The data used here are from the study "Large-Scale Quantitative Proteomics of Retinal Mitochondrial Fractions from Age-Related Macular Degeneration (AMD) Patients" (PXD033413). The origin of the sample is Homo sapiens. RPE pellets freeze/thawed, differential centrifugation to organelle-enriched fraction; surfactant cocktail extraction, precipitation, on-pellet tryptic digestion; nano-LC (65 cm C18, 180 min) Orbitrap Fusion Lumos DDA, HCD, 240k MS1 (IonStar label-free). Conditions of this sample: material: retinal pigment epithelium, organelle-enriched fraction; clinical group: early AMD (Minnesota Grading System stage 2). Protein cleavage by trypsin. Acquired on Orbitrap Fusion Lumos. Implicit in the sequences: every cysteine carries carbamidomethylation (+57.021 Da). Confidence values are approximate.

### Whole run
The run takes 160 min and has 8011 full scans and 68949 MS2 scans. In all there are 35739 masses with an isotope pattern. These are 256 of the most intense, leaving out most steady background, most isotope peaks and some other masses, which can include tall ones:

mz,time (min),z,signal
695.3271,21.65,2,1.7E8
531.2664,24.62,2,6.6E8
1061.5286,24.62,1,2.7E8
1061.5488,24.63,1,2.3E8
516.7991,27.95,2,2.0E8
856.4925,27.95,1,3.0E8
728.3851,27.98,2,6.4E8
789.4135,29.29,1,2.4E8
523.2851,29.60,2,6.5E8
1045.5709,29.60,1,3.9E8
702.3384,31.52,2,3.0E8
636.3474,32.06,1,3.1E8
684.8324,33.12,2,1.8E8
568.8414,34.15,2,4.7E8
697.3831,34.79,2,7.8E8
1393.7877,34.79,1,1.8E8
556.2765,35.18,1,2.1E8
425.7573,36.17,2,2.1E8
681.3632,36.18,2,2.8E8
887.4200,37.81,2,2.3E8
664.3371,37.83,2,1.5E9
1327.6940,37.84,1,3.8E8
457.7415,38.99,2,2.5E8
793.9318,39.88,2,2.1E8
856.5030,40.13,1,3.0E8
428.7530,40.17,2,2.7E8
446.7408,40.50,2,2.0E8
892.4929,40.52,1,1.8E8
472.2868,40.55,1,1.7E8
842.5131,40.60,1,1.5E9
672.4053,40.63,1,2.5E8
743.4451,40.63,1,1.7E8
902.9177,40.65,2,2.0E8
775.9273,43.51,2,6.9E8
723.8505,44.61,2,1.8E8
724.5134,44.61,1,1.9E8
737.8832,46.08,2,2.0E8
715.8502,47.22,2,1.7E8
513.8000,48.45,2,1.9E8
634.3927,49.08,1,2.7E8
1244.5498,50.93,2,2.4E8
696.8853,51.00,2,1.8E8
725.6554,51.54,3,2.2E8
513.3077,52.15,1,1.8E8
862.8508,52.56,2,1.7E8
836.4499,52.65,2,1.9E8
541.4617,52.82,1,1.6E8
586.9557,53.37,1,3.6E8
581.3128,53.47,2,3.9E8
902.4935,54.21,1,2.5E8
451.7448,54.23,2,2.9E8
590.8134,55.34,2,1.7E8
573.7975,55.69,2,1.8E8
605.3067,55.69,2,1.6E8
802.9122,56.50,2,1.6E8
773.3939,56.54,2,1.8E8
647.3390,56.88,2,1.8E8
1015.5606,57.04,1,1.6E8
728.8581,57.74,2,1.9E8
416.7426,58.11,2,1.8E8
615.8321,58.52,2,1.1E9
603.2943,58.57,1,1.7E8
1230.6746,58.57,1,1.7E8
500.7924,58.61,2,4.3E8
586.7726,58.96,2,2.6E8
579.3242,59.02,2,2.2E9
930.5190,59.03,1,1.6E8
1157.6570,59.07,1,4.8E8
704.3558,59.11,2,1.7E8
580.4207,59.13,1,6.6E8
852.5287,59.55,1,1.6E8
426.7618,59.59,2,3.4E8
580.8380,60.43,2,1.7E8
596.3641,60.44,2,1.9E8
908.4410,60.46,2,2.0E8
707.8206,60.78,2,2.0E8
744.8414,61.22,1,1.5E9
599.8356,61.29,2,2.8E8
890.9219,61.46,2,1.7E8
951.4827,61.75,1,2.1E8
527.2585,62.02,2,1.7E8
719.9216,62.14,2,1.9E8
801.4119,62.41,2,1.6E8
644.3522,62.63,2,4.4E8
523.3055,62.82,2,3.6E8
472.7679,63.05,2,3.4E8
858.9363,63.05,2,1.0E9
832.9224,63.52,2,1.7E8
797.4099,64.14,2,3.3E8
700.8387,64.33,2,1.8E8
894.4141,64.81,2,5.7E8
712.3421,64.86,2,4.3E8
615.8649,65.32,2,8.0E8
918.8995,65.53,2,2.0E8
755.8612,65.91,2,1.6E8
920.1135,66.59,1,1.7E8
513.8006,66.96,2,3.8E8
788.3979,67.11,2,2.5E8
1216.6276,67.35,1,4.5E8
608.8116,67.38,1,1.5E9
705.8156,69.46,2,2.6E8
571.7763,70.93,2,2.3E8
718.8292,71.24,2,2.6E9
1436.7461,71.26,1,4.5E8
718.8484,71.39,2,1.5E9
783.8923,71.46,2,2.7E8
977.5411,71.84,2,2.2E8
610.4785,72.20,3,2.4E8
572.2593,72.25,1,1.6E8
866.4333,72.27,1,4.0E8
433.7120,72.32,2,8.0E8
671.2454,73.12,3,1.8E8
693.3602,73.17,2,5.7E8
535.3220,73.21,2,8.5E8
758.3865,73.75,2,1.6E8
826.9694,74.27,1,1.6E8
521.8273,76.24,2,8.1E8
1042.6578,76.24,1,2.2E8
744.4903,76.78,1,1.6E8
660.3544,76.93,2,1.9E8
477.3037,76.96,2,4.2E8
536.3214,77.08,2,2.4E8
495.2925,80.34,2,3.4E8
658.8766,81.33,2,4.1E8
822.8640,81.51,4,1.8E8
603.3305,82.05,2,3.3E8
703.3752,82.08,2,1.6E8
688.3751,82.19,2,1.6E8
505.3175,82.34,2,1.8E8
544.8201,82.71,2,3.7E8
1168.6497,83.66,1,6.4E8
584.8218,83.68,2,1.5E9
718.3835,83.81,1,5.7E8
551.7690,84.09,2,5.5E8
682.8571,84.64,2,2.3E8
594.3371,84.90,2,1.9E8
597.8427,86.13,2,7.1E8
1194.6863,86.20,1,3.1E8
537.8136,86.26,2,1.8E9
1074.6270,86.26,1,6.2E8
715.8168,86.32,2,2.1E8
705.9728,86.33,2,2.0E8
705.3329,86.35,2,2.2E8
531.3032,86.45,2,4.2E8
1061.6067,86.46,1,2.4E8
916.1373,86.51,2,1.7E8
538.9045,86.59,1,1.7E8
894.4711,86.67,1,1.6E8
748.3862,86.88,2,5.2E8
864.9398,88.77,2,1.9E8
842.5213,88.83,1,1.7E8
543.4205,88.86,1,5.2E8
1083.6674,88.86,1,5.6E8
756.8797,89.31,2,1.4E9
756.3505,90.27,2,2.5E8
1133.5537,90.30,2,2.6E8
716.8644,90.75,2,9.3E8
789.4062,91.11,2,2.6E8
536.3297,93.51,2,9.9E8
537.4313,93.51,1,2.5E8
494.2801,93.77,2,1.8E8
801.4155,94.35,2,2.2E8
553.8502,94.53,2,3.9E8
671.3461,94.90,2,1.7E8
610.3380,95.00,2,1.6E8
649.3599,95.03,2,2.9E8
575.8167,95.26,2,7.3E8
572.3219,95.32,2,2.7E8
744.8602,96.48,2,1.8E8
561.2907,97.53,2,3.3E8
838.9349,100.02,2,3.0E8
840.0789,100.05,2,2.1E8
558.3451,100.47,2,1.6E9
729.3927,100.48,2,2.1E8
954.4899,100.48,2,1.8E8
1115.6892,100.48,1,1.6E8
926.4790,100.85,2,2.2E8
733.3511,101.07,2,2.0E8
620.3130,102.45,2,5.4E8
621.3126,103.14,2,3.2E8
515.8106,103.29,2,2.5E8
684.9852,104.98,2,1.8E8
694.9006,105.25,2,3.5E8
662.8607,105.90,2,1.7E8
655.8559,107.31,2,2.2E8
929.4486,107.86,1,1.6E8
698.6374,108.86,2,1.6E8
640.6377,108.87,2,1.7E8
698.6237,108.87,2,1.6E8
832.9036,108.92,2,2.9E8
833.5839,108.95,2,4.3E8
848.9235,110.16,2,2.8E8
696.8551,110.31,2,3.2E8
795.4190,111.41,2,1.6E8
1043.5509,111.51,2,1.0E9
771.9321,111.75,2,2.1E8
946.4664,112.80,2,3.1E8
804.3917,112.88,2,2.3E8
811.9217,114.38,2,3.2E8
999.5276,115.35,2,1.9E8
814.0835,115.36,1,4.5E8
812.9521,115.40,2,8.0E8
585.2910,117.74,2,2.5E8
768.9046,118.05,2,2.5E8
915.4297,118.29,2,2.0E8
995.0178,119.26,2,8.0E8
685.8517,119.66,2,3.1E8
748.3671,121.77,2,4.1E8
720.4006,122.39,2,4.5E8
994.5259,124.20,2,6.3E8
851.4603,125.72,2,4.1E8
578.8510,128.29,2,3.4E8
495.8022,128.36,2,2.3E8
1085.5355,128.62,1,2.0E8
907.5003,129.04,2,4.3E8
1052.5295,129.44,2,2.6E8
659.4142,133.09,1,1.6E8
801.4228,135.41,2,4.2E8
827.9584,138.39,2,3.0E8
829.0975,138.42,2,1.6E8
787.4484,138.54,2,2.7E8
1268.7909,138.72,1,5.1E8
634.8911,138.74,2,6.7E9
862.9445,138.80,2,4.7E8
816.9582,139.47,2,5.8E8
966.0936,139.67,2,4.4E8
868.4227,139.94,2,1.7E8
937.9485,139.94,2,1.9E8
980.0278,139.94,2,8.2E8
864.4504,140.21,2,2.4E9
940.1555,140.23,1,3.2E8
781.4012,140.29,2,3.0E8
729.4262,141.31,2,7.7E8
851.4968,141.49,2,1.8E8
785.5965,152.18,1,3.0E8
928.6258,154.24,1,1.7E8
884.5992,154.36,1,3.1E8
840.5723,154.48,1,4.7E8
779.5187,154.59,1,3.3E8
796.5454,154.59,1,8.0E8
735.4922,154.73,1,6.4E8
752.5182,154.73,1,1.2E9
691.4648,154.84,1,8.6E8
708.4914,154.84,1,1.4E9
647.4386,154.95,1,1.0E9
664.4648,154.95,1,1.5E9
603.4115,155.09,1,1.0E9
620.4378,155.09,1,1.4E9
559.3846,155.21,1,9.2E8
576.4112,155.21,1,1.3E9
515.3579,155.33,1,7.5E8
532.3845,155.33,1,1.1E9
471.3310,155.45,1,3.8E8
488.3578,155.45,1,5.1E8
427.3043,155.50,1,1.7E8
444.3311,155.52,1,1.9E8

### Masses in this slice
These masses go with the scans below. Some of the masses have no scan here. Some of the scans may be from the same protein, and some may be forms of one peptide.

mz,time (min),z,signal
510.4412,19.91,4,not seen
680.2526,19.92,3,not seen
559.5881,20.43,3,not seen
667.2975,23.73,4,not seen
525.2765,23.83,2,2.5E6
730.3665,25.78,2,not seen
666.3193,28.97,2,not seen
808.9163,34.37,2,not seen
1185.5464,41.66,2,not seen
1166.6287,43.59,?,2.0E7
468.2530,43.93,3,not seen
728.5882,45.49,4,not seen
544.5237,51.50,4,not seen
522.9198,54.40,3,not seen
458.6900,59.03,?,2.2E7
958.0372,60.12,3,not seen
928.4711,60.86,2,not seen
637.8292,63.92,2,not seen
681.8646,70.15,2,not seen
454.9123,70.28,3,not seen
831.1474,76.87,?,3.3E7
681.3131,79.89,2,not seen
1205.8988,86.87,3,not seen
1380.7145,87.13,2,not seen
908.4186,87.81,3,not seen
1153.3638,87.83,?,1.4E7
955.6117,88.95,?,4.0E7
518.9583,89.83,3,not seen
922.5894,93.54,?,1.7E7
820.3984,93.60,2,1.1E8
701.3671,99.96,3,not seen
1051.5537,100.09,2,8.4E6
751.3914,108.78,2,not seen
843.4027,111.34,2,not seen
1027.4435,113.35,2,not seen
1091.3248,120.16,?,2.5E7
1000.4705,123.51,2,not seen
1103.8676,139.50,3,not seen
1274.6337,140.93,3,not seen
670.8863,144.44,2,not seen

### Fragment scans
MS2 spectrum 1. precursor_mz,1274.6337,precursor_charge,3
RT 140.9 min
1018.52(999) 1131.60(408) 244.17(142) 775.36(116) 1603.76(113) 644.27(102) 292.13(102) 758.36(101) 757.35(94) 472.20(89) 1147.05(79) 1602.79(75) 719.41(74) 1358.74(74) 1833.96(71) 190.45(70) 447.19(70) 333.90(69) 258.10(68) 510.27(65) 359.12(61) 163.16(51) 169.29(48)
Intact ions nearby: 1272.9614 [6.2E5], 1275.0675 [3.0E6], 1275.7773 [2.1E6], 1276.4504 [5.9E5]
Peptide call: LLERVFVHGDDLSGFYQ(deam)EIDENILPSDFGGTLPK - 25%; else LLERVFVHGDDLSGFYQEIDEN(deam)ILPSDFGGTLPK - 15%; else LLERVFVHGDDLSGFYQEIDENILPSDFGGTLPK at M+1 - 15%
The 1 Da shift has two readings: isotope or deamidation.
From: Retinaldehyde-binding protein 1 (RLBP1, P12271), if the peptide is right
Fragment annotation, assuming the first:
| m/z | ion |
|---|---|
| 244.17 | y2 |
| 292.13 | int SGF |
| 472.20 | int IDEN |
| 719.41 | y7 |
| 1018.52 | y10 |
| 1131.60 | y11 |
| 1358.74 | y13 |
| 1602.79 | y15 |

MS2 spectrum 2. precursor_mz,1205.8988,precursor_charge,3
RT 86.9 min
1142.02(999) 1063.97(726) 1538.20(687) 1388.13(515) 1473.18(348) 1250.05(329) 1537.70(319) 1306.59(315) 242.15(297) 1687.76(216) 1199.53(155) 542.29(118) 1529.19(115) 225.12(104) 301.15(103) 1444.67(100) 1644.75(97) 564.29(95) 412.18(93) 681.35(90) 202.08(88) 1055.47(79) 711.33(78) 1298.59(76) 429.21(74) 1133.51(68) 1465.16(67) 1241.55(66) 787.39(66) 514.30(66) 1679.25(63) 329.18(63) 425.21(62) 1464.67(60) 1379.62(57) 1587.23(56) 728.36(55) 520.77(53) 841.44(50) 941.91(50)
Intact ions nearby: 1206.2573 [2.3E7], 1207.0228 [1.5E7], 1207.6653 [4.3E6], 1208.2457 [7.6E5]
Peptide call: IQSNVEGLYLTDGVPFSCCNPHSPRPCLQNR - 99%
From: Rod outer segment membrane protein 1 (ROM1, Q03395)
Fragment annotation:
| m/z | ion |
|---|---|
| 202.08 | int SN |
| 225.12 | b2-NH3 |
| 242.15 | b2 |
| 301.15 | int SNV |
| 329.18 | b3 |
| 425.21 | b4-H2O |
| 429.21 | int QSNV |
| 514.30 | a5 |
| 520.77 | y8 2+ |
| 542.29 | b5 |
| 564.29 | y9 2+ |
| 681.35 | y11 2+ |
| 711.33 | b7-NH3 |
| 728.36 | b7 |
| 787.39 | y6 |
| 841.44 | b8 |
| 941.91 | y15 2+ |
| 1063.97 | y17 2+ |
| 1133.51 | y19-NH3 2+ |
| 1142.02 | y19 2+ |
| 1199.53 | y20 2+ |
| 1241.55 | y21-NH3 2+ |
| 1250.05 | y21 2+ |
| 1306.59 | y22 2+ |
| 1379.62 | y23-NH3 2+ |
| 1388.13 | y23 2+ |
| 1444.67 | y24 2+ |
| 1464.67 | y25-NH3 2+ |
| 1473.18 | y25 2+ |
| 1529.19 | y26-NH3 2+ |
| 1537.70 | y26 2+ |
| 1538.20 | y26 2+ 13C |
| 1587.23 | y27 2+ |
| 1679.25 | y29-NH3 2+ |
| 1687.76 | y29 2+ |

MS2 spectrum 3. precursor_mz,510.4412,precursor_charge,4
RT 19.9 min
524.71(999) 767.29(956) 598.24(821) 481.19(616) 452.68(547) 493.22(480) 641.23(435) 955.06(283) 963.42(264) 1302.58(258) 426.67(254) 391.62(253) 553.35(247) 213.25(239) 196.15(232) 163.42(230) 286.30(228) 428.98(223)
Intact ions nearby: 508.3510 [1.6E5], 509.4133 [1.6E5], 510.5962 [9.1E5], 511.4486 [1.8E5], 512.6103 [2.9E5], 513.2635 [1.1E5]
Peptide call: TCHCNGNFSGHNCGTCR - 90%
From: 5,6-dihydroxyindole-2-carboxylic acid oxidase (TYRP1, P17643)
Fragment annotation:
| m/z | ion |
|---|---|
| 452.68 | y7 2+ |
| 481.19 | y8 2+ |
| 493.22 | y4 |
| 524.71 | y9 2+ |
| 598.24 | y10 2+ |
| 767.29 | y6 |

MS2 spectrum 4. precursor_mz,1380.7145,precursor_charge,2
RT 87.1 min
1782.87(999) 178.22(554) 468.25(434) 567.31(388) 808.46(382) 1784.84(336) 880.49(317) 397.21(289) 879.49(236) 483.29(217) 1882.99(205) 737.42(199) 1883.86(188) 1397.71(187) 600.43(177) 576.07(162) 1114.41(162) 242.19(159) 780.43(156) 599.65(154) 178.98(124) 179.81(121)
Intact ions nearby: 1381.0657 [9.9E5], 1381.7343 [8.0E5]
Peptide call: PVEAAVVAAAVPSSGSGVGGGGTAGPGTGGLPR - 60%
From: Mitochondrial import receptor subunit TOM70 (TOMM70, O94826), if the peptide is right
Fragment annotation:
| m/z | ion |
|---|---|
| 397.21 | b4 |
| 468.25 | b5 |
| 567.31 | b6 |
| 737.42 | b8 |
| 808.46 | b9 |
| 879.49 | b10 |
| 1782.87 | y22 |

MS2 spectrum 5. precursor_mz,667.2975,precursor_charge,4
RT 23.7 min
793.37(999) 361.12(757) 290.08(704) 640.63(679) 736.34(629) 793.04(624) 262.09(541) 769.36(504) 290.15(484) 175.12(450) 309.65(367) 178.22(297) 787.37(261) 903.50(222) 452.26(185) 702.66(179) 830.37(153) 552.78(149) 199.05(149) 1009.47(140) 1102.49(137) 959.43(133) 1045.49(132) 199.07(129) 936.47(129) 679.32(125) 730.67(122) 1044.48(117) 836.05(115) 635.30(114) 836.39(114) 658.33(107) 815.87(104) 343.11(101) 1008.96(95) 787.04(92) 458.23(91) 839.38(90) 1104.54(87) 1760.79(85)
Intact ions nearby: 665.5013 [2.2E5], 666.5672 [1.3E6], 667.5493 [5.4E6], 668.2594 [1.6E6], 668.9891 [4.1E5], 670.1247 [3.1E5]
Peptide call: CEAVTADSRPHSPQYPHDGRDDR - 90%
From: 5,6-dihydroxyindole-2-carboxylic acid oxidase (TYRP1, P17643)
Fragment annotation:
| m/z | ion |
|---|---|
| 175.12 | y1 |
| 262.09 | a2 |
| 290.08 | b2 |
| 290.15 | y2 |
| 309.65 | y5 2+ |
| 343.11 | b3-H2O |
| 361.12 | b3 |
| 640.63 | y16 3+ |
| 702.66 | y18 3+ |
| 736.34 | y19 3+ |
| 769.36 | y20 3+ |
| 793.04 | y21 3+ |
| 793.37 | y21 3+ 13C |
| 836.05 | y22 3+ |
| 1008.96 | y17-H2O 2+ |
| 1009.47 | y17-H2O 2+ 13C |
| 1044.48 | y18-H2O 2+ |

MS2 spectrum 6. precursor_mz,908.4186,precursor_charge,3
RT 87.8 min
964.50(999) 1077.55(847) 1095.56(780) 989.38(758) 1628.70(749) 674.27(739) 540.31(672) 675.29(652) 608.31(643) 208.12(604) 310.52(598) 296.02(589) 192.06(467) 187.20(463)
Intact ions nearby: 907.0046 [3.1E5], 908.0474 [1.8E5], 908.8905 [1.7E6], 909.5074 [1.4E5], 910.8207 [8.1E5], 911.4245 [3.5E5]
Peptide call: HGVVNTLSSSLPQGDLESNNPFHCN - 60%
From: Transient receptor potential cation channel subfamily M member 7 (TRPM7, Q96QT4), if the peptide is right
Fragment annotation:
| m/z | ion |
|---|---|
| 608.31 | b6 |
| 674.27 | y5 |
| 964.50 | b10-H2O |
| 989.38 | y8 |
| 1077.55 | b11-H2O |
| 1095.56 | b11 |
| 1628.70 | y14 |

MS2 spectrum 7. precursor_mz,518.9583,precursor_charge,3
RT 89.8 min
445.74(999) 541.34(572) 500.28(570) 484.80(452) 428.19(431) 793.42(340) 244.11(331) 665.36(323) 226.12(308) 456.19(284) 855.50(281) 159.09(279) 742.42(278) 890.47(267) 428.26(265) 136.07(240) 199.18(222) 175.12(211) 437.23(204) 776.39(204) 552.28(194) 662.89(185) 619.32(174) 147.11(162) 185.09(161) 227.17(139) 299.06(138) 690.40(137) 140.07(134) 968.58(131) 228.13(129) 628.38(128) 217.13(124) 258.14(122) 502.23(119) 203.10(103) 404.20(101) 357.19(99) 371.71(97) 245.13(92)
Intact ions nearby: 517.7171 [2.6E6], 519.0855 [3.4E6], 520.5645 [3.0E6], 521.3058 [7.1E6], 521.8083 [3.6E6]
Peptide call: ETGWLLLNKPLDR - 99%
From: Cadherin-3 (CDH3, P22223)
Fragment annotation:
| m/z | ion |
|---|---|
| 159.09 | imm W |
| 175.12 | y1 |
| 203.10 | a2 |
| 357.19 | int GWL |
| 371.71 | y6 2+ |
| 428.26 | y7 2+ |
| 456.19 | b4-H2O |
| 484.80 | y8 2+ |
| 500.28 | y4 |
| 541.34 | y9 2+ |
| 628.38 | y5 |
| 662.89 | y11 2+ |
| 742.42 | y6 |
| 855.50 | y7 |
| 968.58 | y8 |

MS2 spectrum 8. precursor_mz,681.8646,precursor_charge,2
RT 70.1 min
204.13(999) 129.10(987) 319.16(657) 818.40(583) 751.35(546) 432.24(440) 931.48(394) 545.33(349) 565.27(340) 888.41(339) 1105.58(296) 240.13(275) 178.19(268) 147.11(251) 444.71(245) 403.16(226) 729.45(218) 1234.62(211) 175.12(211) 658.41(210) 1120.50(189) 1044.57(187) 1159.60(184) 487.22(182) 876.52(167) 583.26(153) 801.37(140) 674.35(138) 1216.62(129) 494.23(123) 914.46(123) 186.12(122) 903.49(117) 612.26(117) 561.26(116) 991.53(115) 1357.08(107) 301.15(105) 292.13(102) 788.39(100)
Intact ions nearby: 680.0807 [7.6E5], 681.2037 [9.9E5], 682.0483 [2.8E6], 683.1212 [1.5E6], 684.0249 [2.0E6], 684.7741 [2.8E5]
Peptide call: KENDFALIIDGK - 99%
From: Phospholipid-transporting ATPase IA (ATP8A1, Q9Y2Q0)
Fragment annotation:
| m/z | ion |
|---|---|
| 129.10 | y1-H2O |
| 147.11 | y1 |
| 186.12 | y2-H2O |
| 204.13 | y2 |
| 240.13 | b2-H2O |
| 301.15 | y3-H2O |
| 319.16 | y3 |
| 432.24 | y4 |
| 487.22 | b4 |
| 545.33 | y5 |
| 658.41 | y6 |
| 729.45 | y7 |
| 801.37 | b7-NH3 |
| 818.40 | b7 |
| 876.52 | y8 |
| 903.49 | a8 |
| 914.46 | b8-NH3 |
| 931.48 | b8 |
| 1044.57 | b9 |
| 1105.58 | y10 |
| 1159.60 | b10 |
| 1216.62 | b11 |
| 1234.62 | y11 |

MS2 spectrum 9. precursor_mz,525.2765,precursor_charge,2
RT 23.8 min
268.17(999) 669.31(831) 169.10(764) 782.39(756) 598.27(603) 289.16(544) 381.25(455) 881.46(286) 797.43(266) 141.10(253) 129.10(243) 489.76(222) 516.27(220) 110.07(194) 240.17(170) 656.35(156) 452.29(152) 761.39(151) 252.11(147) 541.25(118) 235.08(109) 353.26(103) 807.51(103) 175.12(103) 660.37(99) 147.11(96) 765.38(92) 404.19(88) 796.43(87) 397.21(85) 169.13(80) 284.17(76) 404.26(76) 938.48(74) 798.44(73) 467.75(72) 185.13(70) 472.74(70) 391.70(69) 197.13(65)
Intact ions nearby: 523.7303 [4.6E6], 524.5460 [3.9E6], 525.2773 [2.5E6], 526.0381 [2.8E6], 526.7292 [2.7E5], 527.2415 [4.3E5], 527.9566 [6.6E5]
Peptide call: VGILS(-h2o)GHDNR - 80%
From: Guanine nucleotide-binding protein G(I)/G(S)/G(T) subunit beta-3 (GNB3, P16520), if the peptide is right
Fragment annotation:
| m/z | ion |
|---|---|
| 110.07 | imm H |
| 129.10 | a2 |
| 175.12 | y1 |
| 289.16 | y2 |
| 404.19 | y3 |
| 452.29 | b5 |
| 516.27 | prec-H2O 2+ |
| 541.25 | y4 |
| 598.27 | y5 |
| 761.39 | b8 |

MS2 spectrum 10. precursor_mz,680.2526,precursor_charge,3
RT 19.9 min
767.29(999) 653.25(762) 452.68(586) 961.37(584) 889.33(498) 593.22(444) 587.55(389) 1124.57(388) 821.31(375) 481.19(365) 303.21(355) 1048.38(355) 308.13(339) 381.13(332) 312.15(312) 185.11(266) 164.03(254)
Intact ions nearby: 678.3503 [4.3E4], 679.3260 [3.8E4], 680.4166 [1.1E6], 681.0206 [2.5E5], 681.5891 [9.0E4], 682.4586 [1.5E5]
The same neutral mass as scan 3, at another charge and at about the same time. Shared peaks include that scan's y6, y7 2+ and y8 2+.
Peptide call: TCHCNGNFSGHNCGTCR - 90%
From: 5,6-dihydroxyindole-2-carboxylic acid oxidase (TYRP1, P17643)
Fragment annotation:
| m/z | ion |
|---|---|
| 381.13 | b3-H2O |
| 452.68 | y7 2+ |
| 481.19 | y8 2+ |
| 593.22 | y15 3+ |
| 653.25 | y5 |
| 767.29 | y6 |
| 889.33 | y15 2+ |
| 961.37 | y8 |

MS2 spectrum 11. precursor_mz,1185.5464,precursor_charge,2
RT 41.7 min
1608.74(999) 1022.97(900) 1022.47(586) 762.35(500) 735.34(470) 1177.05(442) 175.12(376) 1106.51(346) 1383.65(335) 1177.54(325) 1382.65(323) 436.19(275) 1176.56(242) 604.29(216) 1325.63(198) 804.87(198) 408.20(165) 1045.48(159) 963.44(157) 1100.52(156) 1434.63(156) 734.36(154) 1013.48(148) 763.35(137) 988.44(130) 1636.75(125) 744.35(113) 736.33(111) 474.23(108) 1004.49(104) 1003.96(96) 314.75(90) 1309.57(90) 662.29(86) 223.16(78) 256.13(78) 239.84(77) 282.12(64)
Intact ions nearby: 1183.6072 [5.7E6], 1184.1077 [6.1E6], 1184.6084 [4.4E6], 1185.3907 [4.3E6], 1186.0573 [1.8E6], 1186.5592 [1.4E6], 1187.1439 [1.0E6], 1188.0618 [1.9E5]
Peptide call: ASPAPGSGHPEGPGAHLDMNSLDR - 90%
From: Mitochondrial import receptor subunit TOM70 (TOMM70, O94826)
Fragment annotation:
| m/z | ion |
|---|---|
| 175.12 | y1 |
| 256.13 | b3 |
| 436.19 | int PGSGH |
| 734.36 | a9 |
| 735.34 | y6 |
| 744.35 | b9-H2O |
| 762.35 | b9 |
| 804.87 | y15 2+ |
| 963.44 | y8 |
| 988.44 | b11 |
| 1013.48 | y20-H2O 2+ |
| 1022.47 | y20 2+ |
| 1022.97 | y20 2+ 13C |
| 1045.48 | b12 |
| 1100.52 | y9 |
| 1106.51 | y22 2+ |
| 1176.56 | prec-H2O 2+ |
| 1177.05 | prec-H2O 2+ 13C |
| 1325.63 | y12 |
| 1382.65 | y13 |
| 1383.65 | y13 13C |
| 1608.74 | y15 |

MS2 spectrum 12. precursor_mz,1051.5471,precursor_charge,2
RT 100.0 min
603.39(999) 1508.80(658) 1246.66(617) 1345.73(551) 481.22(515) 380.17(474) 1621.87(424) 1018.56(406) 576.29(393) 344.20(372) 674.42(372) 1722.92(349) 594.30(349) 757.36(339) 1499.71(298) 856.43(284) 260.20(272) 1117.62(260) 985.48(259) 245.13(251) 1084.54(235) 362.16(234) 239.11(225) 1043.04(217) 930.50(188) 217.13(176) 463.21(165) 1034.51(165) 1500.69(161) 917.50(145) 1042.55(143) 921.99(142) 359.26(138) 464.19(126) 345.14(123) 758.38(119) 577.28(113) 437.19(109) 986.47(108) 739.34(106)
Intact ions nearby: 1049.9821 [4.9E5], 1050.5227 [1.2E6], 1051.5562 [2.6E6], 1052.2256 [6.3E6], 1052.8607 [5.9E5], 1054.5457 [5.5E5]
Peptide call: NQHTLYVEVTNEAPFVLK - 99%
From: Cadherin-3 (CDH3, P22223)
Fragment annotation:
| m/z | ion |
|---|---|
| 217.13 | int PF-CO |
| 239.11 | int HT |
| 245.13 | int PF |
| 260.20 | y2 |
| 344.20 | int PFV |
| 359.26 | y3 |
| 362.16 | b3-H2O |
| 380.17 | b3 |
| 463.21 | b4-H2O |
| 464.19 | b4-NH3 |
| 481.22 | b4 |
| 576.29 | b5-H2O |
| 577.28 | b5-NH3 |
| 594.30 | b5 |
| 603.39 | y5 |
| 674.42 | y6 |
| 739.34 | b6-H2O |
| 757.36 | b6 |
| 856.43 | b7 |
| 917.50 | y8 |
| 921.99 | y16-NH3 2+ |
| 930.50 | y16 2+ |
| 985.48 | b8 |
| 1018.56 | y9 |
| 1042.55 | prec-H2O 2+ |
| 1043.04 | prec-NH3 2+ |
| 1084.54 | b9 |
| 1117.62 | y10 |
| 1246.66 | y11 |
| 1345.73 | y12 |
| 1499.71 | b13 |
| 1508.80 | y13 |
| 1621.87 | y14 |
| 1722.92 | y15 |

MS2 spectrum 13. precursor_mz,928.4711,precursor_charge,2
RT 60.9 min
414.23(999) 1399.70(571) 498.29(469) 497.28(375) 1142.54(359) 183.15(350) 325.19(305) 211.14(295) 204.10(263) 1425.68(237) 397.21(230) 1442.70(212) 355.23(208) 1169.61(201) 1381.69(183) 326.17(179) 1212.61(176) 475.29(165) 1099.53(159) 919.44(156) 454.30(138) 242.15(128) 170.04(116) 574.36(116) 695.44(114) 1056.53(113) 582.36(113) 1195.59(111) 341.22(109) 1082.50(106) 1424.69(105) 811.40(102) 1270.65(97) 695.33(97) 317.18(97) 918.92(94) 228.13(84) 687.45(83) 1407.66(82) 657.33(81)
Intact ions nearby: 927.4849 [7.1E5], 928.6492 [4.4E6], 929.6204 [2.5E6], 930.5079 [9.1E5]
Peptide call: KPENTTR(cit)AEALTEPLNA - 70%; else KPEN(deam)TTRAEALTEPLNA - 15%
Localization is not certain.
From: CKLF-like MARVEL transmembrane domain-containing protein 6 (CMTM6, Q9NX76)
Fragment annotation, assuming the first:
| m/z | ion |
|---|---|
| 204.10 | y2 |
| 317.18 | y3 |
| 325.19 | int PLN |
| 397.21 | y4-NH3 |
| 414.23 | y4 |
| 657.33 | b12 2+ |
| 811.40 | b7-NH3 |
| 1082.50 | b10-NH3 |
| 1099.53 | b10 |
| 1195.59 | b11-NH3 |
| 1212.61 | b11 |
| 1424.69 | b13-H2O |
| 1425.68 | b13-NH3 |
| 1442.70 | b13 |

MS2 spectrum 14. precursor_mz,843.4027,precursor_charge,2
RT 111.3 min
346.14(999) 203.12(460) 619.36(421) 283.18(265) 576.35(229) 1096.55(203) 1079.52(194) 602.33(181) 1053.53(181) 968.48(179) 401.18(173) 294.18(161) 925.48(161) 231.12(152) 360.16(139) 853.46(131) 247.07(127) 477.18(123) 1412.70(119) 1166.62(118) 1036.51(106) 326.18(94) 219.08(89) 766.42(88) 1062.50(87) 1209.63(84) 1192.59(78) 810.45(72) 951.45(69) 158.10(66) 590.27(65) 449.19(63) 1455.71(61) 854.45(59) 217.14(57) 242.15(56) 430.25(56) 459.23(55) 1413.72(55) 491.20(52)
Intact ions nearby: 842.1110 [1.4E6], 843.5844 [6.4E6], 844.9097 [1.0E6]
Peptide call: MVDMLQDSFPAR(cit)FK - 85%
From: Retinaldehyde-binding protein 1 (RLBP1, P12271)
Fragment annotation:
| m/z | ion |
|---|---|
| 203.12 | a2 |
| 219.08 | int DM-CO |
| 231.12 | b2 |
| 242.15 | int LQ |
| 247.07 | int DM |
| 294.18 | y2 |
| 326.18 | int PAR(cit) |
| 346.14 | b3 |
| 360.16 | int DML |
| 449.19 | a4 |
| 459.23 | int VDML |
| 477.18 | b4 |
| 590.27 | b5 |
| 602.33 | y5-NH3 |
| 619.36 | y5 |
| 766.42 | y6 |
| 853.46 | y7 |
| 951.45 | y8-NH3 |
| 968.48 | y8 |
| 1079.52 | y9-NH3 |
| 1096.55 | y9 |
| 1192.59 | y10-NH3 |
| 1209.63 | y10 |

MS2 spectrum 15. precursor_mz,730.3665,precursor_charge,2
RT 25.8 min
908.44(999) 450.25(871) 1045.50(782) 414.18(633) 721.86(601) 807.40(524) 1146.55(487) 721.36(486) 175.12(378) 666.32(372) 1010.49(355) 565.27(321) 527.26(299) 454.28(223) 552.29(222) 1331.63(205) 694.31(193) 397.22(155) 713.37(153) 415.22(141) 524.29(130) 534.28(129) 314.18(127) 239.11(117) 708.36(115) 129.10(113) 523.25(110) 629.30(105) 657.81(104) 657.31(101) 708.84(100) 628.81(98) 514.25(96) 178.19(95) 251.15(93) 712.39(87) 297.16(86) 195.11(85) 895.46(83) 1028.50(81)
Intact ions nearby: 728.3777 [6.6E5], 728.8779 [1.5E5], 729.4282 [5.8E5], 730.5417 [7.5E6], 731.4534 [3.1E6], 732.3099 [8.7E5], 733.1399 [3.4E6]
Peptide call: KGQTHTLEDFQR - 99%
From: 3-hydroxyacyl-CoA dehydrogenase type-2 (HSD17B10, Q99714)
Fragment annotation:
| m/z | ion |
|---|---|
| 175.12 | y1 |
| 239.11 | int TH |
| 297.16 | b3-NH3 |
| 314.18 | b3 |
| 397.22 | b4-H2O |
| 415.22 | b4 |
| 450.25 | y3 |
| 514.25 | y8-H2O 2+ |
| 523.25 | y8 2+ |
| 524.29 | a5 |
| 534.28 | b5-H2O |
| 552.29 | b5 |
| 565.27 | y4 |
| 628.81 | y10-H2O 2+ |
| 629.30 | y10-NH3 2+ |
| 657.31 | y11-H2O 2+ |
| 657.81 | y11-H2O 2+ 13C |
| 666.32 | y11 2+ |
| 694.31 | y5 |
| 721.36 | prec-H2O 2+ |
| 721.86 | prec-NH3 2+ |
| 807.40 | y6 |
| 895.46 | b8 |
| 908.44 | y7 |
| 1010.49 | b9 |
| 1045.50 | y8 |
| 1146.55 | y9 |
| 1331.63 | y11 |

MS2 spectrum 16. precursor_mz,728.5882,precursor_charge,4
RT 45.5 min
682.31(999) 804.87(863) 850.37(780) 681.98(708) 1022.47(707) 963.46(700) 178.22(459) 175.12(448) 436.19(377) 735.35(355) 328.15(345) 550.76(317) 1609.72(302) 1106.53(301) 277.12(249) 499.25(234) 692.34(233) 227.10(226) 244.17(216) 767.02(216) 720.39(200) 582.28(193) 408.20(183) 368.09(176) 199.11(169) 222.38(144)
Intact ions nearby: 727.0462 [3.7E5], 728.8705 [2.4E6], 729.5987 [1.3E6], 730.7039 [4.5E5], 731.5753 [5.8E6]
Peptide call: TPEGRASPAPGSGHPEGPGAHLDMNSLDR at M+1 - 90%
From: Mitochondrial import receptor subunit TOM70 (TOMM70, O94826)
Fragment annotation:
| m/z | ion |
|---|---|
| 175.12 | y1 |
| 199.11 | b2 |
| 227.10 | int PE |
| 328.15 | b3 |
| 436.19 | int PGSGH |
| 550.76 | y9 2+ |
| 681.98 | y20 3+ |
| 682.31 | b7-NH3 |
| 735.35 | y6 |
| 767.02 | y23 3+ |
| 804.87 | y15 2+ |
| 850.37 | y7 |
| 963.46 | y8 |
| 1022.47 | y20 2+ |
| 1106.53 | y22 2+ |

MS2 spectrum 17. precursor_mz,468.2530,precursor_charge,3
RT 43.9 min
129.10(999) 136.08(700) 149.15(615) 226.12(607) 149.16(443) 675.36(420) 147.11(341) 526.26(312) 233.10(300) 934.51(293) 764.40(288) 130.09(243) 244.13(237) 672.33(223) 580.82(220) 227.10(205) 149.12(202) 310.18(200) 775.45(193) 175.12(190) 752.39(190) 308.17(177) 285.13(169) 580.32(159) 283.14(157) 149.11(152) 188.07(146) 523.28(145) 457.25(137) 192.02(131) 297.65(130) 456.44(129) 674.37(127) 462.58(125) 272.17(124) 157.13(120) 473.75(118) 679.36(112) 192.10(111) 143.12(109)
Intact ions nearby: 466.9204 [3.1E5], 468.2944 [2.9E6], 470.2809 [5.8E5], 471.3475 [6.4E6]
Peptide call: KDPQGLGLHFYK - 99%
From: Nuclear pore complex protein Nup155 (NUP155, O75694)
Fragment annotation:
| m/z | ion |
|---|---|
| 129.10 | y1-H2O |
| 130.09 | y1-NH3 |
| 136.08 | imm Y |
| 147.11 | y1 |
| 226.12 | b2-H2O |
| 227.10 | b2-NH3 |
| 244.13 | b2 |
| 283.14 | int PQG |
| 285.13 | int HF |
| 297.65 | y4 2+ |
| 308.17 | int GLH |
| 310.18 | y2 |
| 457.25 | y3 |
| 462.58 | prec-NH3 3+ |
| 473.75 | b9 2+ |
| 523.28 | y9-NH3 2+ |
| 526.26 | b5 |
| 580.32 | y10 2+ |
| 580.82 | y10 2+ 13C |
| 764.40 | y6 |
| 934.51 | y8 |

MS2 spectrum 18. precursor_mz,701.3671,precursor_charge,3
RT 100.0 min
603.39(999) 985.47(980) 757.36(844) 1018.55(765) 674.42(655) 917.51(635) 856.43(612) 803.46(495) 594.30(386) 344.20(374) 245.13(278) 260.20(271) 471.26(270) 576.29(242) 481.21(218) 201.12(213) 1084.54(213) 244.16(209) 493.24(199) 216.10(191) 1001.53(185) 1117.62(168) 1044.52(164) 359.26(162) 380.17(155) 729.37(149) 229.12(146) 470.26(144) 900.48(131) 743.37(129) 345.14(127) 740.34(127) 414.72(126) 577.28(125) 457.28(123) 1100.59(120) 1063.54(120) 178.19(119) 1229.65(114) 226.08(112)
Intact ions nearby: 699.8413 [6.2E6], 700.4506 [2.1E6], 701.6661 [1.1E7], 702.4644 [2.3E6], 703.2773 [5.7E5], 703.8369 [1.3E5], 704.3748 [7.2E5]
The same neutral mass as scan 12, in a different charge state and at about the same time. Shared peaks include that scan's b9, y2, y3, y5, y6, y8, y9 and y10.
Peptide call: NQHTLYVEVTNEAPFVLK - 99%
From: Cadherin-3 (CDH3, P22223)
Fragment annotation:
| m/z | ion |
|---|---|
| 201.12 | int VT |
| 216.10 | int TN |
| 226.08 | b2-NH3 |
| 229.12 | int VE |
| 245.13 | int PF |
| 260.20 | y2 |
| 344.20 | int PFV |
| 345.14 | int TNE |
| 359.26 | y3 |
| 380.17 | b3 |
| 457.28 | int PFVL |
| 481.21 | b4 |
| 493.24 | b8 2+ |
| 576.29 | b5-H2O |
| 594.30 | b5 |
| 603.39 | y5 |
| 674.42 | y6 |
| 729.37 | a6 |
| 757.36 | b6 |
| 803.46 | y7 |
| 856.43 | b7 |
| 900.48 | y8-NH3 |
| 917.51 | y8 |
| 985.47 | b8 |
| 1001.53 | y9-NH3 |
| 1018.55 | y9 |
| 1084.54 | b9 |
| 1100.59 | y10-NH3 |
| 1117.62 | y10 |

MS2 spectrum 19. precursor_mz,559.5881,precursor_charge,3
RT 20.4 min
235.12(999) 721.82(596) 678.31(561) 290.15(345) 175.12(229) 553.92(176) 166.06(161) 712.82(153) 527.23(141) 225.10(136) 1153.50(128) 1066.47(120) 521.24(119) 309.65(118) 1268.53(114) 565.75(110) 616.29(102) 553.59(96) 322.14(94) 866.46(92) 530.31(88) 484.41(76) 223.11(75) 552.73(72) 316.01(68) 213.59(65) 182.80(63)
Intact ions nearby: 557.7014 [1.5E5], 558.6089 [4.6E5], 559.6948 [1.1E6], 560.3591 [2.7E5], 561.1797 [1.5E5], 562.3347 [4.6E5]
Compared with scan 5, this peptide measures about 989.42 Da lighter. The peaks in common include that scan's y1, y2 and y5 2+.
Peptide call: PHSPQYPHDGRDDR - 90%
From: 5,6-dihydroxyindole-2-carboxylic acid oxidase (TYRP1, P17643)
Fragment annotation:
| m/z | ion |
|---|---|
| 175.12 | y1 |
| 225.10 | int HS |
| 235.12 | b2 |
| 290.15 | y2 |
| 309.65 | y5 2+ |
| 553.59 | prec-H2O 3+ |
| 553.92 | prec-H2O 3+ 13C |
| 565.75 | y9 2+ |
| 678.31 | y11 2+ |
| 712.82 | y12-H2O 2+ |
| 721.82 | y12 2+ |

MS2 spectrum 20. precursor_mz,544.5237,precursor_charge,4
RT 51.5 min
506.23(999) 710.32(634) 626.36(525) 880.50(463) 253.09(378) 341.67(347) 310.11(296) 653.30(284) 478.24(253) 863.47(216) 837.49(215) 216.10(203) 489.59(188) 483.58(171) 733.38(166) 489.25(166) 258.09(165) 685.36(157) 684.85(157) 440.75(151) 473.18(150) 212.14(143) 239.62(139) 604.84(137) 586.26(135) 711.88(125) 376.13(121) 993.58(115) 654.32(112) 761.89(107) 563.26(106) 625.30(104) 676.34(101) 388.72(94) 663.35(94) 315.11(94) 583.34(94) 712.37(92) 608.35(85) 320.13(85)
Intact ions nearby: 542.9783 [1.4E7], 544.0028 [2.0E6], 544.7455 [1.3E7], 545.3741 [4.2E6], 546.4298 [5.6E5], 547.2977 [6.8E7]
Peptide call: DHGPVFGPCSQLPR(cit)HTLQK - 90%
From: Retinaldehyde-binding protein 1 (RLBP1, P12271)
Fragment annotation:
| m/z | ion |
|---|---|
| 216.10 | int SQ |
| 253.09 | b2 |
| 258.09 | int PC |
| 310.11 | b3 |
| 315.11 | int GPC |
| 376.13 | int CSQ |
| 440.75 | y7 2+ |
| 473.18 | int PCSQ |
| 478.24 | a5 |
| 489.25 | y12 3+ |
| 489.59 | y12 3+ 13C |
| 506.23 | b5 |
| 586.26 | int PCSQL |
| 604.84 | y10 2+ |
| 608.35 | y5-H2O |
| 625.30 | a6 |
| 626.36 | y5 |
| 653.30 | b6 |
| 676.34 | y11-NH3 2+ |
| 684.85 | y11 2+ |
| 685.36 | y11 2+ 13C |
| 710.32 | b7 |
| 733.38 | y12 2+ |
| 761.89 | y13 2+ |
| 863.47 | y7-NH3 |
| 880.50 | y7 |
| 993.58 | y8 |

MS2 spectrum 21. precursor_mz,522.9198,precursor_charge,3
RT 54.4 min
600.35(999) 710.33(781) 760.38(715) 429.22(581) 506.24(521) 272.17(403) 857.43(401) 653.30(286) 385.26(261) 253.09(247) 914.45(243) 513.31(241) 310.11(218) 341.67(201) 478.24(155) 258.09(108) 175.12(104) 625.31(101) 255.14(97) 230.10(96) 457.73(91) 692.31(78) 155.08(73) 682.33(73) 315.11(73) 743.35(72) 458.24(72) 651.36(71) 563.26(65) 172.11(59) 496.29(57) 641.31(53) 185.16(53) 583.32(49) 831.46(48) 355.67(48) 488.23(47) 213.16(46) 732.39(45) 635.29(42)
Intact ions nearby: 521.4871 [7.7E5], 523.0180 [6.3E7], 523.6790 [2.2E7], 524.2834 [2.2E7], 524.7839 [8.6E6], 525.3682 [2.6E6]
Compared with scan 20, the neutral mass is about 608.33 Da lighter. Shared peaks include that scan's b2, b3, b5, b6 and b7. Shifted by that mass, divided by the ion's charge: scan 20's y7 to 272.17 (y2 here), y8 to 385.26 (y3 here), y12 2+ to 429.22 (y7 2+ here), y13 2+ to 457.73 (y8 2+ here).
Peptide call: DHGPVFGPCSQLPR - 99%
From: Retinaldehyde-binding protein 1 (RLBP1, P12271)
Fragment annotation:
| m/z | ion |
|---|---|
| 155.08 | int GP |
| 175.12 | y1 |
| 230.10 | int PC-CO |
| 253.09 | b2 |
| 255.14 | y2-NH3 |
| 258.09 | int PC |
| 272.17 | y2 |
| 310.11 | b3 |
| 315.11 | int GPC |
| 355.67 | b7 2+ |
| 385.26 | y3 |
| 429.22 | y7 2+ |
| 457.73 | y8 2+ |
| 478.24 | a5 |
| 488.23 | b5-H2O |
| 496.29 | y4-NH3 |
| 506.24 | b5 |
| 513.31 | y4 |
| 583.32 | y5-NH3 |
| 600.35 | y5 |
| 625.31 | a6 |
| 635.29 | b6-H2O |
| 653.30 | b6 |
| 682.33 | a7 |
| 692.31 | b7-H2O |
| 710.33 | b7 |
| 743.35 | y6-NH3 |
| 760.38 | y6 |
| 857.43 | y7 |
| 914.45 | y8 |

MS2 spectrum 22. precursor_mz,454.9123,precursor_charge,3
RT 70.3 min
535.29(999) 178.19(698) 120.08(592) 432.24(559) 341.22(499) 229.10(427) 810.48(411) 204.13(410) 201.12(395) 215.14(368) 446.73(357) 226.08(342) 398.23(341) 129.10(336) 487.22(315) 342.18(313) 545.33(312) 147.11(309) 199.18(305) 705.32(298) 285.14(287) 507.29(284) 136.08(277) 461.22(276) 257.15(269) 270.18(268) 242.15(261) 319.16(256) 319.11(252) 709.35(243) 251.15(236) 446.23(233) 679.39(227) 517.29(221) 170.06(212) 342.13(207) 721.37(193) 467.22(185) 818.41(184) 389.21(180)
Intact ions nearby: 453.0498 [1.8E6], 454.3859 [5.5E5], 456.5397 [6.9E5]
The same neutral mass as scan 8, in a different charge state and at about the same time. Shared peaks include scan 8's b4, b7, y1, y2, y3, y4 and y5.
Peptide call: KENDFALIIDGK - 99%
From: Phospholipid-transporting ATPase IA (ATP8A1, Q9Y2Q0)
Fragment annotation:
| m/z | ion |
|---|---|
| 120.08 | imm F |
| 129.10 | y1-H2O |
| 147.11 | y1 |
| 204.13 | y2 |
| 319.16 | y3 |
| 432.24 | y4 |
| 487.22 | b4 |
| 545.33 | y5 |
| 705.32 | b6 |
| 818.41 | b7 |

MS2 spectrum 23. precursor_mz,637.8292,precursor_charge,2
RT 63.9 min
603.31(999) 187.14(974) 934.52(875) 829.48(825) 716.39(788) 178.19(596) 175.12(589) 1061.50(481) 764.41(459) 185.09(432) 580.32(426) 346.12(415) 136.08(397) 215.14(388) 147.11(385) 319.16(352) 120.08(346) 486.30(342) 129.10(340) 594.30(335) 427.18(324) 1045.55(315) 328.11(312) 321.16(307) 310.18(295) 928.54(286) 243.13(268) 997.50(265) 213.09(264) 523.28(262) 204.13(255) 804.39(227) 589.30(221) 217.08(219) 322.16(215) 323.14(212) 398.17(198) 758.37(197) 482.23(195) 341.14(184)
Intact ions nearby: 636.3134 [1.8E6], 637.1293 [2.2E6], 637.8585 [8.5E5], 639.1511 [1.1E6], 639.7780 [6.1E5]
Compared with scan 17, the neutral mass is about 128.09 Da lighter. Shared peaks include that scan's y1, y2, y6, y8 and y10 2+. Moved by the same mass: scan 17's b5 to 398.17 (b4 here).
Peptide call: DPQGLGLHFYK - 99%
From: Nuclear pore complex protein Nup155 (NUP155, O75694)
Fragment annotation:
| m/z | ion |
|---|---|
| 120.08 | imm F |
| 129.10 | y1-H2O |
| 136.08 | imm Y |
| 147.11 | y1 |
| 185.09 | a2 |
| 213.09 | b2 |
| 310.18 | y2 |
| 323.14 | b3-H2O |
| 341.14 | b3 |
| 398.17 | b4 |
| 523.28 | y9-NH3 2+ |
| 580.32 | y10 2+ |
| 594.30 | y4 |
| 764.41 | y6 |
| 934.52 | y8 |
| 1045.55 | y9-NH3 |

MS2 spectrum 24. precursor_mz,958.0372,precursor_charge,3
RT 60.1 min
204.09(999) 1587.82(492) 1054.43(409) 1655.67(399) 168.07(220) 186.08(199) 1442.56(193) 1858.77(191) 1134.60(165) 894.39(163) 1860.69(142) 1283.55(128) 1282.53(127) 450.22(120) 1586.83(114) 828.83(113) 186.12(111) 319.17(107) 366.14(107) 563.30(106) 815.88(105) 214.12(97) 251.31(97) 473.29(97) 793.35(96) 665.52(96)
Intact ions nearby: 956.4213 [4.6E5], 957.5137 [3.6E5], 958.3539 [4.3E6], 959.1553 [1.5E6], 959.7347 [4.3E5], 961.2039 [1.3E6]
Peptide call: N(HexNAc2Hex5)VCDICTDDLMGSR - 90%
From: 5,6-dihydroxyindole-2-carboxylic acid oxidase (TYRP1, P17643)
Fragment annotation:
| m/z | ion |
|---|---|
| 168.07 | HexNAc-2H2O oxonium |
| 186.08 | HexNAc-H2O oxonium |
| 186.12 | a2 |
| 204.09 | HexNAc oxonium |
| 214.12 | b2 |
| 319.17 | y3 |
| 366.14 | HexHexNAc oxonium |
| 450.22 | y4 |
| 563.30 | y5 |
| 793.35 | y7 |
| 894.39 | y8 |
| 1054.43 | y9 |
| 1282.53 | y11 |
| 1442.56 | y12 |
| 1655.67 | Y0 |
| 1858.77 | Y1 |

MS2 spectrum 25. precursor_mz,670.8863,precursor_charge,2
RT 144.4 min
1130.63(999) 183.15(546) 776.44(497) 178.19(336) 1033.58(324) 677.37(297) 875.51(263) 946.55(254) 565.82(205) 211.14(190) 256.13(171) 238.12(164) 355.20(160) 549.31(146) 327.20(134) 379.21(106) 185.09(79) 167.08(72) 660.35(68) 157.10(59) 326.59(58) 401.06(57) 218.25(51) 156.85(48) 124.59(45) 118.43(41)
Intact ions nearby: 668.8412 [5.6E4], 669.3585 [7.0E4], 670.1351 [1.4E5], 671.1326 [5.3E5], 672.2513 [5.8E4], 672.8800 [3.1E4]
Peptide call: PLPSAVVQAVFGR - 99%
From: Epimerase family protein SDR39U1 (SDR39U1, Q9NRG7)
Fragment annotation:
| m/z | ion |
|---|---|
| 157.10 | int PS-CO |
| 167.08 | int PS-H2O |
| 183.15 | a2 |
| 185.09 | int PS |
| 211.14 | b2 |
| 238.12 | int PSA-H2O |
| 256.13 | int PSA |
| 327.20 | int VVQ |
| 355.20 | int PSAV |
| 379.21 | y3 |
| 549.31 | y5 |
| 565.82 | y11 2+ |
| 660.35 | y6-NH3 |
| 677.37 | y6 |
| 776.44 | y7 |
| 875.51 | y8 |
| 946.55 | y9 |
| 1033.58 | y10 |
| 1130.63 | y11 |

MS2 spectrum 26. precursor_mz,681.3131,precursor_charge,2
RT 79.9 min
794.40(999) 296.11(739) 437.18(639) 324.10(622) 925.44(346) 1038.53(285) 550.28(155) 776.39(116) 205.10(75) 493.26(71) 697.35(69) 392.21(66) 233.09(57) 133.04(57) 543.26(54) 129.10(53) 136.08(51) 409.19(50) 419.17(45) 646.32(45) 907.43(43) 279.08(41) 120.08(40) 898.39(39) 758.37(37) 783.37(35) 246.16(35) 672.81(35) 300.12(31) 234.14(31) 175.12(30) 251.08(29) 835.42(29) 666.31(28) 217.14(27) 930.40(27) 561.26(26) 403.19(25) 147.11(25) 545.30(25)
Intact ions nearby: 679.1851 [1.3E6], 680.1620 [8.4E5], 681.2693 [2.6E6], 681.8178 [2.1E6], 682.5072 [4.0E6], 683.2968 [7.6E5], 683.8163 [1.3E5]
Peptide call: CYLMPFGTGTSK - 99%
From: Cytochrome P450 7B1 (CYP7B1, O75881)
Fragment annotation:
| m/z | ion |
|---|---|
| 120.08 | imm F |
| 129.10 | y1-H2O |
| 133.04 | a1 |
| 136.08 | imm Y |
| 147.11 | y1 |
| 205.10 | int FG |
| 234.14 | y2 |
| 296.11 | a2 |
| 324.10 | b2 |
| 392.21 | y4 |
| 403.19 | int PFGT |
| 409.19 | a3 |
| 419.17 | b3-H2O |
| 437.18 | b3 |
| 493.26 | y5 |
| 550.28 | y6 |
| 561.26 | int PFGTGT |
| 672.81 | prec-NH3 2+ |
| 697.35 | y7 |
| 776.39 | y8-H2O |
| 794.40 | y8 |
| 907.43 | y9-H2O |
| 925.44 | y9 |
| 1038.53 | y10 |

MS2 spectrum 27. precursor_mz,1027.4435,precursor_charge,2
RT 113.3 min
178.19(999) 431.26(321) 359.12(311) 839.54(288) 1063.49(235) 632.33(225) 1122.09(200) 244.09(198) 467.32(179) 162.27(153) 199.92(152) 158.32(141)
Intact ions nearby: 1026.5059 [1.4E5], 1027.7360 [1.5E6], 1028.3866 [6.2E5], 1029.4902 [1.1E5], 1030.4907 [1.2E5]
Peptide call: NEDLWDSM(ox)ASICPTDGVK - 60%
From: Endoplasmic reticulum aminopeptidase 1 (ERAP1, Q9NZ08), if the peptide is right
Fragment annotation:
| m/z | ion |
|---|---|
| 244.09 | b2 |
| 359.12 | b3 |

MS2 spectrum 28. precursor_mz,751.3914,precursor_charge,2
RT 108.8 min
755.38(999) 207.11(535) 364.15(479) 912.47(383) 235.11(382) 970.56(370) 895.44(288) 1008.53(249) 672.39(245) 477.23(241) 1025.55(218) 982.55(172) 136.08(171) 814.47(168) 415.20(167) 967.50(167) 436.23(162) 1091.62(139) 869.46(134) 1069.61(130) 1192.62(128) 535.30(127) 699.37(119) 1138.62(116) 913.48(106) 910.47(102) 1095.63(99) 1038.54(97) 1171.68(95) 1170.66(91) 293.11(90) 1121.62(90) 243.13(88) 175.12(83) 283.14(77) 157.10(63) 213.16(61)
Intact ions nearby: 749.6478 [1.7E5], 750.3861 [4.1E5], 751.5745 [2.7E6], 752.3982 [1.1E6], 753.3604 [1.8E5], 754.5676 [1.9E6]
Peptide call: AYELLR(cit)GYVNFR - 90%
From: Retinaldehyde-binding protein 1 (RLBP1, P12271)
Fragment annotation:
| m/z | ion |
|---|---|
| 136.08 | imm Y |
| 175.12 | y1 |
| 207.11 | a2 |
| 235.11 | b2 |
| 243.13 | int EL |
| 293.11 | int YE |
| 364.15 | b3 |
| 436.23 | y3 |
| 477.23 | b4 |
| 535.30 | y4 |
| 755.38 | y6 |
| 895.44 | y7-NH3 |
| 912.47 | y7 |
| 967.50 | b8 |
| 1008.53 | y8-NH3 |
| 1025.55 | y8 |
| 1121.62 | y9-NH3 |
| 1138.62 | y9 |

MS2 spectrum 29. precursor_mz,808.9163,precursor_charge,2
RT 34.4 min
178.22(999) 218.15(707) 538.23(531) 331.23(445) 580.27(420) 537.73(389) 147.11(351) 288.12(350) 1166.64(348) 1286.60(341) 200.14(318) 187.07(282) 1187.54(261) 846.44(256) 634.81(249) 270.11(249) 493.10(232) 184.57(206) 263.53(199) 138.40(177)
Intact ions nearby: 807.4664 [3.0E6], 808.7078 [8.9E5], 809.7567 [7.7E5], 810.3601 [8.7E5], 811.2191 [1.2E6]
Peptide call: GETYKDHENIVIAK - 99%
From: Protein disulfide-isomerase (P4HB, P07237)
Fragment annotation:
| m/z | ion |
|---|---|
| 147.11 | y1 |
| 187.07 | b2 |
| 200.14 | y2-H2O |
| 218.15 | y2 |
| 270.11 | b3-H2O |
| 288.12 | b3 |
| 331.23 | y3 |
| 537.73 | b9 2+ |
| 634.81 | b11-H2O 2+ |
| 1166.64 | y10 |
| 1187.54 | b10 |
| 1286.60 | b11 |

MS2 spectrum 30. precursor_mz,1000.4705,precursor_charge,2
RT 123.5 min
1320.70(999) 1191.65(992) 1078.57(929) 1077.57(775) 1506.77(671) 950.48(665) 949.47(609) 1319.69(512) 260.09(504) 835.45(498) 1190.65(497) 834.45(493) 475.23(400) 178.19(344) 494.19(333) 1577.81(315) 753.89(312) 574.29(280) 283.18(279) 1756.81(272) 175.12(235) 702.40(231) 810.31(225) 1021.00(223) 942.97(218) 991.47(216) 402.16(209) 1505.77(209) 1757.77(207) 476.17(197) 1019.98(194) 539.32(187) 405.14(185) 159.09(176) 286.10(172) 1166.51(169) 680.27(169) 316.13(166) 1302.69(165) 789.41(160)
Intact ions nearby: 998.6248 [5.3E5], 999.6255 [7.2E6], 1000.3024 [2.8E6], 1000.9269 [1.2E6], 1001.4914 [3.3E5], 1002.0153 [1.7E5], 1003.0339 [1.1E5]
Peptide call: no confident match

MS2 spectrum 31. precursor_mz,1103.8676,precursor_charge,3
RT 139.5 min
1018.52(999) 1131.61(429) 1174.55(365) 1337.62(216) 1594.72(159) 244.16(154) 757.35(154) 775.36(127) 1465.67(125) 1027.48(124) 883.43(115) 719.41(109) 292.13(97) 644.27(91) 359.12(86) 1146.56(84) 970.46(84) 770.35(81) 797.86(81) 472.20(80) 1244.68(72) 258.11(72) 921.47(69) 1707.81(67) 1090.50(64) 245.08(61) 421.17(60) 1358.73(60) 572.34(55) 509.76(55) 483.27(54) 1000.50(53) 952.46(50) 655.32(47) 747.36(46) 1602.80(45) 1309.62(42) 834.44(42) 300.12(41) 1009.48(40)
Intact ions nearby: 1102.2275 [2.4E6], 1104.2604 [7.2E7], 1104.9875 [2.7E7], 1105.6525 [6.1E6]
Peptide call: VFVHGDDLSGFYQEIDENILPSDFGGTLPK - 99%
From: Retinaldehyde-binding protein 1 (RLBP1, P12271)
Fragment annotation:
| m/z | ion |
|---|---|
| 244.16 | y2 |
| 245.08 | int DE |
| 258.11 | int QE |
| 292.13 | int YQ |
| 300.12 | int PSD |
| 359.12 | int DEN |
| 421.17 | int YQE |
| 472.20 | int IDEN |
| 483.27 | b4 |
| 509.76 | y10 2+ |
| 572.34 | y6 |
| 655.32 | b6 |
| 719.41 | y7 |
| 770.35 | b7 |
| 797.86 | b14 2+ |
| 834.44 | y8 |
| 883.43 | b8 |
| 921.47 | y9 |
| 952.46 | b9-H2O |
| 970.46 | b9 |
| 1000.50 | y10-H2O |
| 1009.48 | b10-H2O |
| 1018.52 | y10 |
| 1027.48 | b10 |
| 1131.61 | y11 |
| 1146.56 | b20 2+ |
| 1174.55 | b11 |
| 1244.68 | y12 |
| 1309.62 | a12 |
| 1337.62 | b12 |
| 1358.73 | y13 |
| 1465.67 | b13 |
| 1594.72 | b14 |
| 1602.80 | y15 |
| 1707.81 | b15 |

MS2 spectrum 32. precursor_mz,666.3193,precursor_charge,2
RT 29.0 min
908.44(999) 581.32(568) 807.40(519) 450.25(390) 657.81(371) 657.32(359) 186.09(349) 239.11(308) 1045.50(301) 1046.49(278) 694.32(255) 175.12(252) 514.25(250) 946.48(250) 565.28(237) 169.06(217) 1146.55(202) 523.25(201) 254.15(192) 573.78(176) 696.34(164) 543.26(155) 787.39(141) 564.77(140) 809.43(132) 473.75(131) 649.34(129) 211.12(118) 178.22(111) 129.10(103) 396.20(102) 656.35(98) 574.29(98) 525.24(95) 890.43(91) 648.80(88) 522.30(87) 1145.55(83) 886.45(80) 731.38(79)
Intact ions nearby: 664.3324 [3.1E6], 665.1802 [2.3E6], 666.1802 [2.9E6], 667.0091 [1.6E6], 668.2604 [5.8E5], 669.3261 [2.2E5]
Relative to scan 15, the neutral mass is about 128.09 Da lighter. Recurring here: scan 15's y3, y4, y5, y6, y7, y8, y8 2+ and y9. Shifted by that mass: that scan's b3 to 186.09 (b2 here).
Peptide call: GQTHTLEDFQR - 99%
From: 3-hydroxyacyl-CoA dehydrogenase type-2 (HSD17B10, Q99714)
Fragment annotation:
| m/z | ion |
|---|---|
| 169.06 | b2-NH3 |
| 175.12 | y1 |
| 186.09 | b2 |
| 211.12 | int TH-CO |
| 239.11 | int TH |
| 450.25 | y3 |
| 514.25 | y8-H2O 2+ |
| 523.25 | y8 2+ |
| 525.24 | b5 |
| 564.77 | y9-H2O 2+ |
| 565.28 | y4 |
| 573.78 | y9 2+ |
| 657.32 | prec-H2O 2+ |
| 657.81 | prec-NH3 2+ |
| 694.32 | y5 |
| 807.40 | y6 |
| 890.43 | y7-H2O |
| 908.44 | y7 |
| 1045.50 | y8 |
| 1146.55 | y9 |

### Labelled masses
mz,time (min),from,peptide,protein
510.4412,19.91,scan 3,TCHCNGNFSGHNCGTCR,TYRP1
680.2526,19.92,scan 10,TCHCNGNFSGHNCGTCR,TYRP1
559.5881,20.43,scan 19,PHSPQYPHDGRDDR,TYRP1
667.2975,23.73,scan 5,CEAVTADSRPHSPQYPHDGRDDR,TYRP1
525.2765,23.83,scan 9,VGILS(-h2o)GHDNR (uncertain),"GNB3, if the peptide is right"
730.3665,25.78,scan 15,KGQTHTLEDFQR,HSD17B10
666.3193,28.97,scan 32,GQTHTLEDFQR,HSD17B10
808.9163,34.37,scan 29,GETYKDHENIVIAK,P4HB
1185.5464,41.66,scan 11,ASPAPGSGHPEGPGAHLDMNSLDR,TOMM70
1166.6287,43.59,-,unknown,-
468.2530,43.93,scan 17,KDPQGLGLHFYK,NUP155
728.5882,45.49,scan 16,TPEGRASPAPGSGHPEGPGAHLDMNSLDR at M+1,TOMM70
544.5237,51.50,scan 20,DHGPVFGPCSQLPR(cit)HTLQK,RLBP1
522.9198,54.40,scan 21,DHGPVFGPCSQLPR,RLBP1
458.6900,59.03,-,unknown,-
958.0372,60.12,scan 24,N(HexNAc2Hex5)VCDICTDDLMGSR,TYRP1
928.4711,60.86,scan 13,KPENTTR(cit)AEALTEPLNA (site uncertain),CMTM6
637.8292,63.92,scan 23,DPQGLGLHFYK,NUP155
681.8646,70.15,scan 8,KENDFALIIDGK,ATP8A1
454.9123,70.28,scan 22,KENDFALIIDGK,ATP8A1
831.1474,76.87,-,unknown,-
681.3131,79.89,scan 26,CYLMPFGTGTSK,CYP7B1
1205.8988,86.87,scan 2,IQSNVEGLYLTDGVPFSCCNPHSPRPCLQNR,ROM1
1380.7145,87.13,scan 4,PVEAAVVAAAVPSSGSGVGGGGTAGPGTGGLPR (uncertain),"TOMM70, if the peptide is right"
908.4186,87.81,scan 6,HGVVNTLSSSLPQGDLESNNPFHCN (uncertain),"TRPM7, if the peptide is right"
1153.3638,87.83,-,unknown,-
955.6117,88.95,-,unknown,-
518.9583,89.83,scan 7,ETGWLLLNKPLDR,CDH3
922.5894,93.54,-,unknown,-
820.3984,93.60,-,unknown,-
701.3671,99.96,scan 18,NQHTLYVEVTNEAPFVLK,CDH3
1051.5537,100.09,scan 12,NQHTLYVEVTNEAPFVLK,CDH3
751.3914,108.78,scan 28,AYELLR(cit)GYVNFR,RLBP1
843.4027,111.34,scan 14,MVDMLQDSFPAR(cit)FK,RLBP1
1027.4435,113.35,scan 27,NEDLWDSM(ox)ASICPTDGVK (uncertain),"ERAP1, if the peptide is right"
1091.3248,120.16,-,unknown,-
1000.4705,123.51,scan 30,unknown,-
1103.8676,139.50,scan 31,VFVHGDDLSGFYQEIDENILPSDFGGTLPK,RLBP1
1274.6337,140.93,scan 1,LLERVFVHGDDLSGFYQ(deam)EIDENILPSDFGGTLPK (only a guess),"RLBP1, if the peptide is right"
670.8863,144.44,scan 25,PLPSAVVQAVFGR,SDR39U1

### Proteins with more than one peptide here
- Scans 3, 5, 10, 19 and 24: 4 peptides of 5,6-dihydroxyindole-2-carboxylic acid oxidase (TYRP1, P17643). These scans cover residues 65-87, 98-114 and 256-269 of its 537 residues.
- Scans 7, 12 and 18: 2 peptides of Cadherin-3 (CDH3, P22223). These scans cover residues 163-175 and 402-419 of its 829 residues.
- Scans 11 and 16: 2 peptides of Mitochondrial import receptor subunit TOM70 (TOMM70, O94826). These scans cover residues 85-113 of its 608 residues. Scan 4 may belong here too.
- Scans 14, 20, 21, 28 and 31: 5 peptides of Retinaldehyde-binding protein 1 (RLBP1, P12271). These scans cover residues 29-47, 110-121, 223-236 and 266-295 of its 317 residues. Scan 1 may belong here too.
- Scans 15 and 32: 2 peptides of 3-hydroxyacyl-CoA dehydrogenase type-2 (HSD17B10, Q99714). These scans cover residues 105-116 of its 261 residues.
- Scans 17 and 23: 2 peptides of Nuclear pore complex protein Nup155 (NUP155, O75694). These scans cover residues 940-951 of its 1391 residues.